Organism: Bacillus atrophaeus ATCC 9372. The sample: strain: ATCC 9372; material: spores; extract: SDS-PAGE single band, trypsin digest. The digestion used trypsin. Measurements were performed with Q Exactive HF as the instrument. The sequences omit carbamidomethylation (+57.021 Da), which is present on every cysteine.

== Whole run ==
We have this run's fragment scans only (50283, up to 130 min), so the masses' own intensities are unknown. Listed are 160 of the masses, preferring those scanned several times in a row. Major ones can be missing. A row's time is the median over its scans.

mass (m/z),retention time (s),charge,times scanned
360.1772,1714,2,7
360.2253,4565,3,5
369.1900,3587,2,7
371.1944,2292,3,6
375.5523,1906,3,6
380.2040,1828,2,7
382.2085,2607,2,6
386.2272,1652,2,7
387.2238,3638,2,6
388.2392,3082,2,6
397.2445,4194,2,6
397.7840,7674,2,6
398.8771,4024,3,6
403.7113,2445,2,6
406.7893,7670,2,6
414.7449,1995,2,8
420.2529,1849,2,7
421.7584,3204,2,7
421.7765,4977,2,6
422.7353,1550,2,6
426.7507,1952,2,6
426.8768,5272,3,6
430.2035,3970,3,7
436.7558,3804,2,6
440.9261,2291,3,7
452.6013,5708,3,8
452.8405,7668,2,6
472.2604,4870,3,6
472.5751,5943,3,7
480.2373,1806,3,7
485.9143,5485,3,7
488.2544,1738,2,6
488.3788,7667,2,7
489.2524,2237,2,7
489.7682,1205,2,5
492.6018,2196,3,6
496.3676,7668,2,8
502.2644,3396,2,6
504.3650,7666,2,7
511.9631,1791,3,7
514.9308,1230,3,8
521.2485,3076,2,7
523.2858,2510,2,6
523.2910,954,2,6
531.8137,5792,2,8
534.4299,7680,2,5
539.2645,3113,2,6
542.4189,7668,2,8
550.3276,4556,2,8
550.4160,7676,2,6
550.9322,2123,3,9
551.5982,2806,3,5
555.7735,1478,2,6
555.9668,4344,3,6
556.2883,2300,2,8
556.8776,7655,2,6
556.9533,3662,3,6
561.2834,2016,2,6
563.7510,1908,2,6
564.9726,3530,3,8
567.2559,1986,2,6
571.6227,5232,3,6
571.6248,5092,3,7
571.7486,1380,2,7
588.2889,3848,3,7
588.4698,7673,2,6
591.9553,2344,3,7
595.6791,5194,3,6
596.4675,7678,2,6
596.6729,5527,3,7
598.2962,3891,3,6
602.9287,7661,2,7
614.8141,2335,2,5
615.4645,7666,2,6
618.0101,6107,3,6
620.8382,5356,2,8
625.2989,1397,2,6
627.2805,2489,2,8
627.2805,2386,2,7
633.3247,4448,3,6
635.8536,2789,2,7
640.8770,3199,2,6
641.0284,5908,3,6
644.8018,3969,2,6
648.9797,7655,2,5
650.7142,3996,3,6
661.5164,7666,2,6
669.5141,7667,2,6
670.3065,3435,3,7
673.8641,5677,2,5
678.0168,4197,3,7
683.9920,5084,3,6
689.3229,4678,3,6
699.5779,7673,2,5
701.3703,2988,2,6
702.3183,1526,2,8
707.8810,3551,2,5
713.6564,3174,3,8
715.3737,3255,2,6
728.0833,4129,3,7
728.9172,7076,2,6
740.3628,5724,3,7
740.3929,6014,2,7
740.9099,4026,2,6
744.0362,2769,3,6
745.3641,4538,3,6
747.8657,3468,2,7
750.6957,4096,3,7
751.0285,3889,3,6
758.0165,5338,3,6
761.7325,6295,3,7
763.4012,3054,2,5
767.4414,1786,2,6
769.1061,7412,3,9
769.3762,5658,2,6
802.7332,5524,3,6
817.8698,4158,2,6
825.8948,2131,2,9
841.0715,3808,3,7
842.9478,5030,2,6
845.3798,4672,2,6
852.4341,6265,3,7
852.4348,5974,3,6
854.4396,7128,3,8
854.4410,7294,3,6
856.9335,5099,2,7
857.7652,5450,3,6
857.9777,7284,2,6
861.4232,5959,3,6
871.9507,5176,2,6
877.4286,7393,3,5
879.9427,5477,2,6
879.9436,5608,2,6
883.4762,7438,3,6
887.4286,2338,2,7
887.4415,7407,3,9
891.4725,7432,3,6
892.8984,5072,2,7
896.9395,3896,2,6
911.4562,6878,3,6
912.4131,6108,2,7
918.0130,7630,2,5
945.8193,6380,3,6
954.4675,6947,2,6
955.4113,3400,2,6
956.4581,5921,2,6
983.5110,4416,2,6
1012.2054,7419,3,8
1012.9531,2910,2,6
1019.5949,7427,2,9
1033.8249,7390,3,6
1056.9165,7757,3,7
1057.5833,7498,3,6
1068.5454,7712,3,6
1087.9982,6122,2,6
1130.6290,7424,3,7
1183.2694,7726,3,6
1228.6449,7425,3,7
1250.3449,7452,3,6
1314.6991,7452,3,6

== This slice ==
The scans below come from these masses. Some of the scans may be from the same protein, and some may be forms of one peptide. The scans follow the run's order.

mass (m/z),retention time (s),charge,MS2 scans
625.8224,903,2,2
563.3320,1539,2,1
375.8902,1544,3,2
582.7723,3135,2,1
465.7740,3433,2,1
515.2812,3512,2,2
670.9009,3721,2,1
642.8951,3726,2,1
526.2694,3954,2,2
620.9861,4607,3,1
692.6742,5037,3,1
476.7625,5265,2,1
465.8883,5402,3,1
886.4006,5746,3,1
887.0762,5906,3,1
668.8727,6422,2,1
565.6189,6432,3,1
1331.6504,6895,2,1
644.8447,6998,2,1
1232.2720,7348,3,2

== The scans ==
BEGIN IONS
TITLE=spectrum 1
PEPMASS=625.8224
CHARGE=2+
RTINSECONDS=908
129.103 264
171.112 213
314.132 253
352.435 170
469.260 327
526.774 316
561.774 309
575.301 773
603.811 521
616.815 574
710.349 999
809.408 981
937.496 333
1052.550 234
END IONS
Labelled peaks:
- y5, 710.349
- y6 +V, 809.408
- y7 +K, 937.496
- y7^2, 469.260
- y8 +D, 1052.550
- y8^2, 526.774
- y9^2 +P, 575.301
- b3 +TPD, 314.132
- y1-18, 129.103
- a2, 171.112
- precursor-18^2, 616.815
Shortlist:
1) TPDKVYDREK, 99%
From: Two-component response regulator (BATR1942_09440, A0ABM5LYA2)

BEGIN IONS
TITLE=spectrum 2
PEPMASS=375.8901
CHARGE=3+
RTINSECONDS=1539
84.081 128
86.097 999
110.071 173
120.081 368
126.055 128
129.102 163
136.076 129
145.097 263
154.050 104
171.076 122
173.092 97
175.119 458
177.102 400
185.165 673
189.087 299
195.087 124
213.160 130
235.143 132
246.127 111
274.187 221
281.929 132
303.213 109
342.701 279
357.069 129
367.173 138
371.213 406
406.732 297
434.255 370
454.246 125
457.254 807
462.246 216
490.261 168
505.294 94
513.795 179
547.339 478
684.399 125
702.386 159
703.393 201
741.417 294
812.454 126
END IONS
Labelled peaks:
- y1 +R, 175.119
- y2 +K, 303.213
- y3 +M, 434.255
- y4 +I, 547.339
- y5 +H, 684.399
- y5^2, 342.701
- y6 +G, 741.417
- y6^2, 371.213
- y7 +A, 812.454
- y7^2, 406.732
- y8^2 +T, 457.254
- y9^2 +L, 513.795
- b2 +VL, 213.160
- a2, 185.165
- TA-28 internal, 145.097
- TA internal, 173.092
- GH internal, 195.087
- TAGH internal, 367.173
- K-17 immonium, 84.081
- L/I immonium, 86.097
- H immonium, 110.071
Shortlist:
1) VLTAGHIMKR, 99%
From: Quaternary amine transport ATP-binding protein (BATR1942_20135, A0ABM5M468)

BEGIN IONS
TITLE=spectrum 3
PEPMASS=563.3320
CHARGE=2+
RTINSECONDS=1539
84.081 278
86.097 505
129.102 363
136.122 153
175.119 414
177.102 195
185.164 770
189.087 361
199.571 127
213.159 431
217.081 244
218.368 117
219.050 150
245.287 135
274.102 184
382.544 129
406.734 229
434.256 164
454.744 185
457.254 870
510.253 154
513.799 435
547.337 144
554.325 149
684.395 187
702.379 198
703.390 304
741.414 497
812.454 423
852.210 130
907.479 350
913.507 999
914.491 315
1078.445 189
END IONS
Same neutral mass as scan 2, in a different charge state and at about the same time. The peaks in common include scan 2's y3, y4, y5, y6, y7, y7^2, y8^2 and y9^2.
Labelled peaks:
- y1 +R, 175.119
- y3 +MK, 434.256
- y4 +I, 547.337
- y5 +H, 684.395
- y6 +G, 741.414
- y7 +A, 812.454
- y7^2, 406.734
- y8 +T, 913.507
- y8^2, 457.254
- y9^2 +L, 513.799
- b2 +VL, 213.159
- a2, 185.164
- precursor-18^2, 554.325
- K-17 immonium, 84.081
- L/I immonium, 86.097
Shortlist:
1) VLTAGHIMKR, 99%
From: Quaternary amine transport ATP-binding protein (BATR1942_20135, A0ABM5M468)

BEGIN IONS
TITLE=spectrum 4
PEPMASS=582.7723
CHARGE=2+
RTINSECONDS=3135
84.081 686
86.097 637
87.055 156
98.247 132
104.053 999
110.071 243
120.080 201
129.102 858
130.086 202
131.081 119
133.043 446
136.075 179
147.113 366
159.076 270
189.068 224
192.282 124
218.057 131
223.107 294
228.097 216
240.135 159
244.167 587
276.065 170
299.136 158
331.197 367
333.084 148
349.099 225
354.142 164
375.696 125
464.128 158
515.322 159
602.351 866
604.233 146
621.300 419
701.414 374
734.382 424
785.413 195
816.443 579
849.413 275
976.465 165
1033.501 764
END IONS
Labelled peaks:
- y1 +K, 147.113
- y2 +P, 244.167
- y3 +S, 331.197
- y5 +IA, 515.322
- y6 +S, 602.351
- y7 +V, 701.414
- y8 +D, 816.443
- y9 +C, 976.465
- y10 +G, 1033.501
- b2 +MG, 189.068
- b3 +C, 349.099
- b4 +D, 464.128
- y1-18, 129.102
- y1-17, 130.086
- AS-28 internal, 131.081
- AS internal, 159.076
- GC internal, 218.057
- CD internal, 276.065
- GCD internal, 333.084
- K-17 immonium, 84.081
- L/I immonium, 86.097
- M immonium, 104.053
- C(cam) immonium, 133.043
Shortlist:
1) MGCDVSIASPK, 99%
From: Ornithine carbamoyltransferase, catabolic (arcB, A0ABM5LUQ2)

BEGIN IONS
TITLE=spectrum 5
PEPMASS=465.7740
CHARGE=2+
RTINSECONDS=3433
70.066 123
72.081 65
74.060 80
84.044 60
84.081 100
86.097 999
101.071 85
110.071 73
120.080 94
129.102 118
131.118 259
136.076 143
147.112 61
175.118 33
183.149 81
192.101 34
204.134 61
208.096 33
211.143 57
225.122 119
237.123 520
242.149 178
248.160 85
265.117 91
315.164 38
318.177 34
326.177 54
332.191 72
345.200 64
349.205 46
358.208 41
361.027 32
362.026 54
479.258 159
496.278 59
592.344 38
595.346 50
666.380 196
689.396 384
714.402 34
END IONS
Labelled peaks:
- y1 +K, 147.112
- y2 +G, 204.134
- y3 +Q, 332.191
- y4 +F, 479.258
- y5 +I, 592.344
- y6 +P, 689.396
- y6^2, 345.200
- b2 +IQ, 242.149
- y1-18, 129.102
- y3-17, 315.164
- b2-17, 225.122
- PI-28 internal, 183.149
- PI internal, 211.143
- PIF internal, 358.208
- P immonium, 70.066
- Q-17 immonium, 84.044
- K-17 immonium, 84.081
- L/I immonium, 86.097
- Q immonium, 101.071
- F immonium, 120.080
Shortlist:
1) IQPIFQGK, 99%
From: Ornithine carbamoyltransferase, catabolic (arcB, A0ABM5LUQ2)
Probable second peptide in the scan: TYAVFTTK/2 at m/z 465.75, with y2 248.160, b2 265.117, y3 349.205, y4 496.278, y5 595.346, y6 666.380

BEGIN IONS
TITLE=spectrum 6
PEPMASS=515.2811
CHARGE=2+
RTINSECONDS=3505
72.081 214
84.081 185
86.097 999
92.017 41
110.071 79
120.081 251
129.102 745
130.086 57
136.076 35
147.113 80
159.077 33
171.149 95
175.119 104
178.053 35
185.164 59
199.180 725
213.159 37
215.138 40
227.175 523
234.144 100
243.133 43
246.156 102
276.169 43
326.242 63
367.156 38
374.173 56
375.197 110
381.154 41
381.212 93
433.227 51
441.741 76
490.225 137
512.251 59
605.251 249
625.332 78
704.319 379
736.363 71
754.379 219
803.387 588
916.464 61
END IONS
Labelled peaks:
- y1 +R, 175.119
- y2 +A, 246.156
- y3 +E, 375.197
- y4 +D, 490.225
- y5 +D, 605.251
- y6 +V, 704.319
- y7 +V, 803.387
- y8 +L, 916.464
- b2 +IL, 227.175
- b3 +V, 326.242
- a2, 199.180
- LV-28 internal, 185.164
- LV internal, 213.159
- V immonium, 72.081
- L/I immonium, 86.097
Shortlist:
1) ILVVDDEAR, 99%
From: Two-component response regulator (BATR1942_09440, A0ABM5LYA2)

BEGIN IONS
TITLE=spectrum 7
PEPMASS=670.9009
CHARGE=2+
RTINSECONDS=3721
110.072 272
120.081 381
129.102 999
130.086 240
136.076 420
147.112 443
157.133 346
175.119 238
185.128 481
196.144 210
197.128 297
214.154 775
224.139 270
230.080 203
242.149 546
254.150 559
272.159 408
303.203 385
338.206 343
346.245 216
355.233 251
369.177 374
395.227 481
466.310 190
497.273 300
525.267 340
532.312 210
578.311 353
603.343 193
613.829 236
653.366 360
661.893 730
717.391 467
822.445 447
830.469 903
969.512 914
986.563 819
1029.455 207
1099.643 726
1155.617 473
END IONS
Labelled peaks:
- y1 +K, 147.112
- y3 +AK, 346.245
- y5 +AD, 532.312
- y6 +A, 603.343
- y7 +N, 717.391
- y8 +I, 830.469
- y10 +GV, 986.563
- y11 +L, 1099.643
- b2 +QL, 242.149
- b3 +L, 355.233
- y1-18, 129.102
- y1-17, 130.086
- b2-18, 224.139
- b3-17, 338.206
- b4-17, 395.227
- a2, 214.154
- precursor-18^2, 661.893
Shortlist:
1) QLLGVINAADAKK, 99%
From: Quaternary amine transport ATP-binding protein (BATR1942_20135, A0ABM5M468)

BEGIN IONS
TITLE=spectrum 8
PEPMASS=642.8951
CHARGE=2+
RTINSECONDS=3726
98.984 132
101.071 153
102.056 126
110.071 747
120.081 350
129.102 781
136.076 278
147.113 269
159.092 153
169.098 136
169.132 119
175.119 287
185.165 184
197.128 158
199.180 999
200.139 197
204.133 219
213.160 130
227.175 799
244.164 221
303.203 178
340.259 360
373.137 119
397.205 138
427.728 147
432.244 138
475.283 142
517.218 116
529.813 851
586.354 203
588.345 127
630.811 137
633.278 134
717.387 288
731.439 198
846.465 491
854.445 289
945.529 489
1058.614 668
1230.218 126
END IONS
Labelled peaks:
- y1 +K, 147.113
- y2 +G, 204.133
- y5 +GLT, 475.283
- y7 +KQ, 731.439
- y8 +D, 846.465
- y9 +V, 945.529
- y10 +L, 1058.614
- y10^2, 529.813
- y11^2 +I, 586.354
- b2 +LI, 227.175
- b3 +L, 340.259
- y1-18, 129.102
- a2, 199.180
- LV-28 internal, 185.165
- LV internal, 213.160
- Q immonium, 101.071
Shortlist:
1) LILVDKQGLTGK, 99%
From: Bacterial Pleckstrin homology domain-containing protein (BATR1942_03875, A0ABM5LV48)

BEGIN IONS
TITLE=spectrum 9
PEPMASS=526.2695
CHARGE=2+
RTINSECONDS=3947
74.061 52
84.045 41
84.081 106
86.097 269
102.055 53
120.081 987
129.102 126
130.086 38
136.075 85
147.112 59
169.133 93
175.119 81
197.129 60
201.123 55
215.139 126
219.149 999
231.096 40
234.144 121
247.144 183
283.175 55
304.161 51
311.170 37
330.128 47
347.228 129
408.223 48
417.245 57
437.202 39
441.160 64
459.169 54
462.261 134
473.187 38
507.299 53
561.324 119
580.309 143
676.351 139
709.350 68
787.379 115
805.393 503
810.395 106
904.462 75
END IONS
Labelled peaks:
- y1 +K, 147.112
- y2 +S, 234.144
- y3 +L, 347.228
- y5 +VD, 561.324
- y6 +D, 676.351
- y7 +E, 805.393
- y8 +V, 904.462
- b2 +FV, 247.144
- y1-18, 129.102
- y1-17, 130.086
- y7-18, 787.379
- a2, 219.149
- LS internal, 201.123
- DVD internal, 330.128
- EDVD internal, 459.169
- E-18 immonium, 84.045
- K-17 immonium, 84.081
- L/I immonium, 86.097
- E immonium, 102.055
- F immonium, 120.081
Shortlist:
1) FVEDVDLSK, 99%
From: Quaternary amine transport ATP-binding protein (BATR1942_20135, A0ABM5M468)
Probable second peptide in the scan: ELTEYIER/2 at m/z 526.77, with y1 175.119, y2 304.161, y3 417.245, y4 580.309, y5 709.350, y6 810.395

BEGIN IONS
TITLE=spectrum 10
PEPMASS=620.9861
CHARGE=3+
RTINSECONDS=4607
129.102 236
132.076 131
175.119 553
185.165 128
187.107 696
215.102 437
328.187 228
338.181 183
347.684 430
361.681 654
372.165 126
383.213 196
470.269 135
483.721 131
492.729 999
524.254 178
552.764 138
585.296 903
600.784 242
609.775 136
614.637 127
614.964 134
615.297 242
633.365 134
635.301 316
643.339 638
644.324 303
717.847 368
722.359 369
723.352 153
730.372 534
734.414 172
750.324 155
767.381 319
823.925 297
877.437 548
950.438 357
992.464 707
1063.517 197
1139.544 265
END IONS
Labelled peaks:
- y1 +R, 175.119
- y3 +AH, 383.213
- y5 +HD, 635.301
- y6 +D, 750.324
- y8 +SI, 950.438
- y9 +L, 1063.517
- y11^2 +SH, 644.324
- y12^2 +F, 717.847
- y13^2 +V, 767.381
- y14^2 +L, 823.925
- b2 +DV, 215.102
- b3 +L, 328.187
- b6-18, 643.339
- a2, 187.107
- precursor-17^3, 615.297
- SHL internal, 338.181
- FSH internal, 372.165
Shortlist:
1) DVLVFSHLSIDHDAHR, 99%
From: Two-component response regulator (BATR1942_09440, A0ABM5LYA2)
Probable second peptide in the scan: RAIEDHFDFSPELER/3 at m/z 620.97, with b4 470.269, b5 585.296, b6 722.359, y6 730.372, y7 877.437, y8 992.464

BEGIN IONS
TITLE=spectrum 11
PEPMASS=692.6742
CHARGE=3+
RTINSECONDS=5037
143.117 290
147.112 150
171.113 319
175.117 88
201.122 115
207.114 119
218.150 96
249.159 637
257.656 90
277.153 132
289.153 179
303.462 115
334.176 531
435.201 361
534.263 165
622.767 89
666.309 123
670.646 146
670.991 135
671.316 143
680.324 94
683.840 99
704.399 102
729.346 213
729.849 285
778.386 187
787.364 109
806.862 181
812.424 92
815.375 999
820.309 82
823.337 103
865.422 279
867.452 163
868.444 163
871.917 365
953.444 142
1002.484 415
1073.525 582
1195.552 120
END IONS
Labelled peaks:
- y1 +K, 147.112
- y2 +A, 218.150
- y4 +GC, 435.201
- y5 +V, 534.263
- y7 +LM, 778.386
- y8 +S, 865.422
- y9 +H, 1002.484
- y10 +A, 1073.525
- y14^2, 729.346
- y16^2 +GD, 815.375
- y17^2 +I, 871.917
- y18^2 +Y, 953.444
- b2 +VA, 171.113
- b3 +Y, 334.176
- y2-17, 201.122
- y16-17^2, 806.862
- a2, 143.117
- YI-28 internal, 249.159
- YI internal, 277.153
- y14^2 M+1, 729.849
Shortlist:
1) VAYIGDGNNVAHSLMVGCAK, 99%
From: Ornithine carbamoyltransferase, catabolic (arcB, A0ABM5LUQ2)

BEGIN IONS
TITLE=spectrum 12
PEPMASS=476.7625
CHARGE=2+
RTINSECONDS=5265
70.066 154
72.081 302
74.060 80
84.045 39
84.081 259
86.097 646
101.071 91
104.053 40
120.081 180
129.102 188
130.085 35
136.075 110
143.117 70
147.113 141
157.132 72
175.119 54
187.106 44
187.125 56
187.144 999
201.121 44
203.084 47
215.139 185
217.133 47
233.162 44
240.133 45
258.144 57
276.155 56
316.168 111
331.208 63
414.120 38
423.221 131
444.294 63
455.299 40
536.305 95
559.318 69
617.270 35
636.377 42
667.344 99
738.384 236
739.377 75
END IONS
Labelled peaks:
- y1 +K, 147.113
- y2 +E, 276.155
- y3 +F, 423.221
- y4 +I, 536.305
- y5 +M, 667.344
- y6 +A, 738.384
- b2 +TL, 215.139
- y1-18, 129.102
- y1-17, 130.085
- y2-18, 258.144
- a1, 74.060
- a2, 187.144
- AM internal, 203.084
- LAM internal, 316.168
- E-18 immonium, 84.045
- K-17 immonium, 84.081
- L/I immonium, 86.097
- M immonium, 104.053
- F immonium, 120.081
Shortlist:
1) TLAMIFEK, 99%
From: Ornithine carbamoyltransferase, catabolic (arcB, A0ABM5LUQ2)

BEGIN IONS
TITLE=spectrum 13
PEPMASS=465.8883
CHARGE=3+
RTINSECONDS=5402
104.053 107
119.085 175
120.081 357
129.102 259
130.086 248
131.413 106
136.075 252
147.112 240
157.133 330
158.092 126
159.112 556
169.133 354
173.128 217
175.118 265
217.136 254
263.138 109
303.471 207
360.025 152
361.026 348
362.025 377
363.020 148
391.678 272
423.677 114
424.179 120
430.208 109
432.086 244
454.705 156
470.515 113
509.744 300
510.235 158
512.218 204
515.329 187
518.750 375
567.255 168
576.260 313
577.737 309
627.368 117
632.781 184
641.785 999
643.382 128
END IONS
Labelled peaks: no assignments
Shortlist: unknown

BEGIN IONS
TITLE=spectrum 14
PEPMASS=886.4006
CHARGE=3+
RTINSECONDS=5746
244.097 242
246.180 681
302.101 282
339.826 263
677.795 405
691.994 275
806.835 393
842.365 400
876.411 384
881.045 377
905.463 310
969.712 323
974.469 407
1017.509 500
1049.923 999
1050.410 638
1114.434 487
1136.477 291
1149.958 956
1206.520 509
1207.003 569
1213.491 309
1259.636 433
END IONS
Labelled peaks:
- y2 +VK, 246.180
- y9, 974.469
- b10^2, 677.795
- b12^2 +EE, 806.835
- b13^2 +A, 842.365
- b17^2, 1049.923
- b18^2 +E, 1114.434
- b19^2 +A, 1149.958
- b20^2 +I, 1206.520
Shortlist:
1) M[+15.9949]YLE[-18.0106]REEYEIEEAENGDEAIVK, 10%
2) M[+15.9949]YLERE[-18.0106]EYEIEEAENGDEAIVK, 10%
3) M[+15.9949]YLEREE[-18.0106]YEIEEAENGDEAIVK, 10%
4) M[+15.9949]YLEREEYE[-18.0106]IEEAENGDEAIVK, 10%
The site of the modification is ambiguous.
From: Two-component response regulator (BATR1942_09440, A0ABM5LYA2), if the peptide is right

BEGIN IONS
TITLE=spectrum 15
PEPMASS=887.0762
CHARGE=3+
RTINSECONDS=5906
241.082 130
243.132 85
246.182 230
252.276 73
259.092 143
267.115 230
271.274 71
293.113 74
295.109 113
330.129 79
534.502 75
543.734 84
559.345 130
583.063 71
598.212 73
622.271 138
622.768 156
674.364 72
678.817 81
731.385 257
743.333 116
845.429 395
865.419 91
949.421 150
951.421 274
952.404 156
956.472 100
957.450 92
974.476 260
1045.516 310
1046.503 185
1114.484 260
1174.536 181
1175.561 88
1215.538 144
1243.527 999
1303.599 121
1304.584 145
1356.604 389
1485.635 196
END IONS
Labelled peaks:
- y2 +VK, 246.182
- y5 +EAI, 559.345
- y6 +D, 674.364
- y7 +G, 731.385
- y8 +N, 845.429
- y9 +E, 974.476
- y10 +A, 1045.516
- y11 +E, 1174.536
- y12 +E, 1303.599
- b2 +MY, 295.109
- b7, 951.421
- b8 +Y, 1114.484
- b9 +E, 1243.527
- b9^2, 622.271
- b10 +I, 1356.604
- b10^2, 678.817
- b11 +E, 1485.635
- b11^2, 743.333
- y9-18, 956.472
- y9-17, 957.450
- a2, 267.115
- a9, 1215.538
- EE-18 internal, 241.082
- LE internal, 243.132
- EE internal, 259.092
- EY internal, 293.113
- EEA internal, 330.129
- b9^2 M+1, 622.768
Shortlist:
1) MYLEREEYEIEEAENGDEAIVK, 99%
From: Two-component response regulator (BATR1942_09440, A0ABM5LYA2)

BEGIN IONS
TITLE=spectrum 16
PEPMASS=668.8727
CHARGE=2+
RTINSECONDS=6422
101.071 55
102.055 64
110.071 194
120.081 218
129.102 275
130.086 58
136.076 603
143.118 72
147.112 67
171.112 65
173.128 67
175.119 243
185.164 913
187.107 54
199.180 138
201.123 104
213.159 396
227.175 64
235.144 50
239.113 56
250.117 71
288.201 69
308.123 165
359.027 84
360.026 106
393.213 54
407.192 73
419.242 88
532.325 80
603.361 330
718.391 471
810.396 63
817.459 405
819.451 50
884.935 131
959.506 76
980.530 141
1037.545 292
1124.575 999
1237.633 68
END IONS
Labelled peaks:
- y1 +R, 175.119
- y2 +I, 288.201
- y3 +M, 419.242
- y4 +I, 532.325
- y5 +A, 603.361
- y6 +D, 718.391
- y7 +V, 817.459
- y8 +Y, 980.530
- y9 +G, 1037.545
- y10 +S, 1124.575
- b2 +VL, 213.159
- a2, 185.164
- LS-28 internal, 173.128
- LS internal, 201.123
- SGY internal, 308.123
- SGYV internal, 407.192
- Y immonium, 136.076
Shortlist:
1) VLSGYVDAIMIR, 90%
From: Ornithine carbamoyltransferase, catabolic (arcB, A0ABM5LUQ2)

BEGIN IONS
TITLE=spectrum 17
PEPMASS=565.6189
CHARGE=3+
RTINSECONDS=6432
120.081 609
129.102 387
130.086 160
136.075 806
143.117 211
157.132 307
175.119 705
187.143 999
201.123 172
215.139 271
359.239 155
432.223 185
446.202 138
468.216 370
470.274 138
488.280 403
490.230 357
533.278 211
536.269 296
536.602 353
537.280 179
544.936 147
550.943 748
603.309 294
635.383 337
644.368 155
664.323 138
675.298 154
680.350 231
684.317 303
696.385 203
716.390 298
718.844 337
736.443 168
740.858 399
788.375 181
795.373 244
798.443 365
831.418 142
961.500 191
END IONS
Labelled peaks:
- y1 +R, 175.119
- y3 +AL, 359.239
- y4 +E, 488.280
- y5 +D, 603.309
- y6 +L, 716.390
- y11^2, 684.317
- y12^2 +I, 740.858
- b2 +TI, 215.139
- b8^2, 490.230
- y4-18, 470.274
- a2, 187.143
- F immonium, 120.081
Shortlist:
1) TIIFITHDLDEALR and a calcium ion in place of two protons (+37.947 Da), position not fixed by the fragments, 90%
From: Quaternary amine transport ATP-binding protein (BATR1942_20135, A0ABM5M468)

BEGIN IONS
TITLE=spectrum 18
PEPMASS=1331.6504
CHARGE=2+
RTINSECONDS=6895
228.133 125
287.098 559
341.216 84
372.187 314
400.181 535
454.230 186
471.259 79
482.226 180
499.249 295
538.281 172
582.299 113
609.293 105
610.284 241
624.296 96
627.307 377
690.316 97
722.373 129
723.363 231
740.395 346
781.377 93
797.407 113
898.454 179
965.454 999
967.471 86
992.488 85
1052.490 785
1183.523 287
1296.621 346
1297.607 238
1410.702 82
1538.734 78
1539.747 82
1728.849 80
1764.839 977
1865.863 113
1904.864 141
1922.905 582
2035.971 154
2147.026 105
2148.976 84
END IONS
Labelled peaks:
- y4, 538.281
- y6 +NE, 781.377
- y8 +PS, 965.454
- y9 +S, 1052.490
- y10 +M, 1183.523
- y11 +L, 1296.621
- y13 +EI, 1538.734
- y15 +PE, 1764.839
- y16 +T, 1865.863
- y17 +G, 1922.905
- y18 +I, 2035.971
- b3 +DGN, 287.098
- b4 +I, 400.181
- b5 +V, 499.249
- b6 +Q, 627.307
- b7 +I, 740.395
- b8 +G, 797.407
- b9 +T, 898.454
- y17-18, 1904.864
- y19-17, 2147.026
- b5-17, 482.226
- b6-18, 609.293
- b6-17, 610.284
- b7-18, 722.373
- b7-17, 723.363
- a4, 372.187
- NI internal, 228.133
- IVQ internal, 341.216
- y13 M+1, 1539.747
Shortlist:
1) DGNIVQIGTPEEILMSPSNEYVEK, 99%
From: Quaternary amine transport ATP-binding protein (BATR1942_20135, A0ABM5M468)

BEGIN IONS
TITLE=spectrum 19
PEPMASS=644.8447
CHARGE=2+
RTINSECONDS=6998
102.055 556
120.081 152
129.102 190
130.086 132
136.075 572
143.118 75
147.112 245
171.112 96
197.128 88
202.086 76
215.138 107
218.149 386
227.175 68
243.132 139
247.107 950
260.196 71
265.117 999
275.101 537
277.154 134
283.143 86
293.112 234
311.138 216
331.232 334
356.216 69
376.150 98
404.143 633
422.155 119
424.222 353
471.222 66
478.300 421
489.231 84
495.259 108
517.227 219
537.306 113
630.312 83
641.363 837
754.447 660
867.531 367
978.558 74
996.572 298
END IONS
Labelled peaks:
- y1 +K, 147.112
- y2 +A, 218.149
- y3 +L, 331.232
- y4 +F, 478.300
- y5 +Y, 641.363
- y6 +L, 754.447
- y7 +L, 867.531
- y8 +E, 996.572
- b2 +EY, 293.112
- b3 +E, 422.155
- y1-18, 129.102
- y1-17, 130.086
- y8-18, 978.558
- b2-18, 275.101
- b3-18, 404.143
- b4-18, 517.227
- b5-18, 630.312
- a1, 102.055
- a2, 265.117
- EL-28 internal, 215.138
- LL internal, 227.175
- EL internal, 243.132
- LY internal, 277.154
- YF-28 internal, 283.143
- YF internal, 311.138
- ELL internal, 356.216
- LYF internal, 424.222
- YFLA internal, 495.259
- LLYF internal, 537.306
- F immonium, 120.081
- Y immonium, 136.075
Shortlist:
1) EYELLYFLAK, 99%
From: Two-component response regulator (BATR1942_09440, A0ABM5LYA2)

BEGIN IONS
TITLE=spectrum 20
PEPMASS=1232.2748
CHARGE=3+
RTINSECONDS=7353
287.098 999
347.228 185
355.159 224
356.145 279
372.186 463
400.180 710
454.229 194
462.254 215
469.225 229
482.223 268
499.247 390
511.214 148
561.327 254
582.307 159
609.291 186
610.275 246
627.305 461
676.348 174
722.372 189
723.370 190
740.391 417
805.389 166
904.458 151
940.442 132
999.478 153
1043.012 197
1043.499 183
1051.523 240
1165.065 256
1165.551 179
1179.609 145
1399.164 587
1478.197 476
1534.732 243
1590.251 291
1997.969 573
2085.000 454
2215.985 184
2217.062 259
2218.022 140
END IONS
Relative to scan 18, this peptide measures about 1032.52 Da heavier. Shared peaks include that scan's b3, b4, b5, b6 and b7. Shifted by that mass: scan 18's y8 to 1997.969 (y17 here), y9 to 2085.000 (y18 here).
Labelled peaks:
- y3 +LSK, 347.228
- y4 +D, 462.254
- y5 +V, 561.327
- y6 +D, 676.348
- y7 +E, 805.389
- y8 +V, 904.458
- y9 +F, 1051.523
- y10 +K, 1179.609
- y17, 1997.969
- y17^2, 999.478
- y18 +S, 2085.000
- y18^2, 1043.012
- y20^2 +LM, 1165.065
- y24^2, 1399.164
- y26^2 +GT, 1478.197
- y27^2 +I, 1534.732
- b3 +DGN, 287.098
- b4 +I, 400.180
- b5 +V, 499.247
- b6 +Q, 627.305
- b7 +I, 740.391
- y28-17^2, 1590.251
- b5-17, 482.223
- b6-18, 609.291
- b6-17, 610.275
- b7-18, 722.372
- b7-17, 723.370
- a4, 372.186
- PEE internal, 356.145
- PEEI internal, 469.225
- PEEIL internal, 582.307
Shortlist:
1) DGNIVQIGTPEEILMSPSNEYVEKFVEDVDLSK, 99%
From: Quaternary amine transport ATP-binding protein (BATR1942_20135, A0ABM5M468)

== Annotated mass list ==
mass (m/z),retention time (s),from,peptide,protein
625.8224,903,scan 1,TPDKVYDREK,Two-component response regulator (A0ABM5LYA2)
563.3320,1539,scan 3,VLTAGHIMKR,Quaternary amine transport ATP-binding protein (A0ABM5M468)
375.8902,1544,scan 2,VLTAGHIMKR,Quaternary amine transport ATP-binding protein (A0ABM5M468)
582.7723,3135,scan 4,MGCDVSIASPK,arcB
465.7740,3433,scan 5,IQPIFQGK,arcB
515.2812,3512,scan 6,ILVVDDEAR,Two-component response regulator (A0ABM5LYA2)
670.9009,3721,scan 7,QLLGVINAADAKK,Quaternary amine transport ATP-binding protein (A0ABM5M468)
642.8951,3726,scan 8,LILVDKQGLTGK,Bacterial Pleckstrin homology domain-containing protein (A0ABM5LV48)
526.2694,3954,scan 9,FVEDVDLSK,Quaternary amine transport ATP-binding protein (A0ABM5M468)
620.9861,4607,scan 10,DVLVFSHLSIDHDAHR,Two-component response regulator (A0ABM5LYA2)
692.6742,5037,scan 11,VAYIGDGNNVAHSLMVGCAK,arcB
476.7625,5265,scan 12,TLAMIFEK,arcB
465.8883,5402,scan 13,unknown,-
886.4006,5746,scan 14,M[+15.9949]YLE[-18.0106]REEYEIEEAENGDEAIVK (only a guess),"Two-component response regulator (A0ABM5LYA2), if the peptide is right"
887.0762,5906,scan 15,MYLEREEYEIEEAENGDEAIVK,Two-component response regulator (A0ABM5LYA2)
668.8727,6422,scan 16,VLSGYVDAIMIR,arcB
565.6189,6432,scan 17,TIIFITHDLDEALR with a calcium ion in place of two protons (+37.947 Da) (unlocalised),Quaternary amine transport ATP-binding protein (A0ABM5M468)
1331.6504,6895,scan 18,DGNIVQIGTPEEILMSPSNEYVEK,Quaternary amine transport ATP-binding protein (A0ABM5M468)
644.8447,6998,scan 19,EYELLYFLAK,Two-component response regulator (A0ABM5LYA2)
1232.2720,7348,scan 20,DGNIVQIGTPEEILMSPSNEYVEKFVEDVDLSK,Quaternary amine transport ATP-binding protein (A0ABM5M468)

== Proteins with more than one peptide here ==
- Scans 1, 6, 10, 15 and 19: 5 peptides of Two-component response regulator (BATR1942_09440, A0ABM5LYA2). These scans cover residues 9-17, 24-45, 138-153 and 167-186 of its 240 residues. Scan 14 may belong here too.
- Scans 2, 3, 7, 9, 17, 18 and 20: 6 peptides of Quaternary amine transport ATP-binding protein (BATR1942_20135, A0ABM5M468). These scans cover residues 222-235, 245-287 and 320-332 of its 418 residues.
- Scans 4, 5, 11, 12 and 16: 5 peptides of Ornithine carbamoyltransferase, catabolic (arcB, A0ABM5LUQ2). These scans cover residues 44-59, 101-112 and 162-192 of its 317 residues.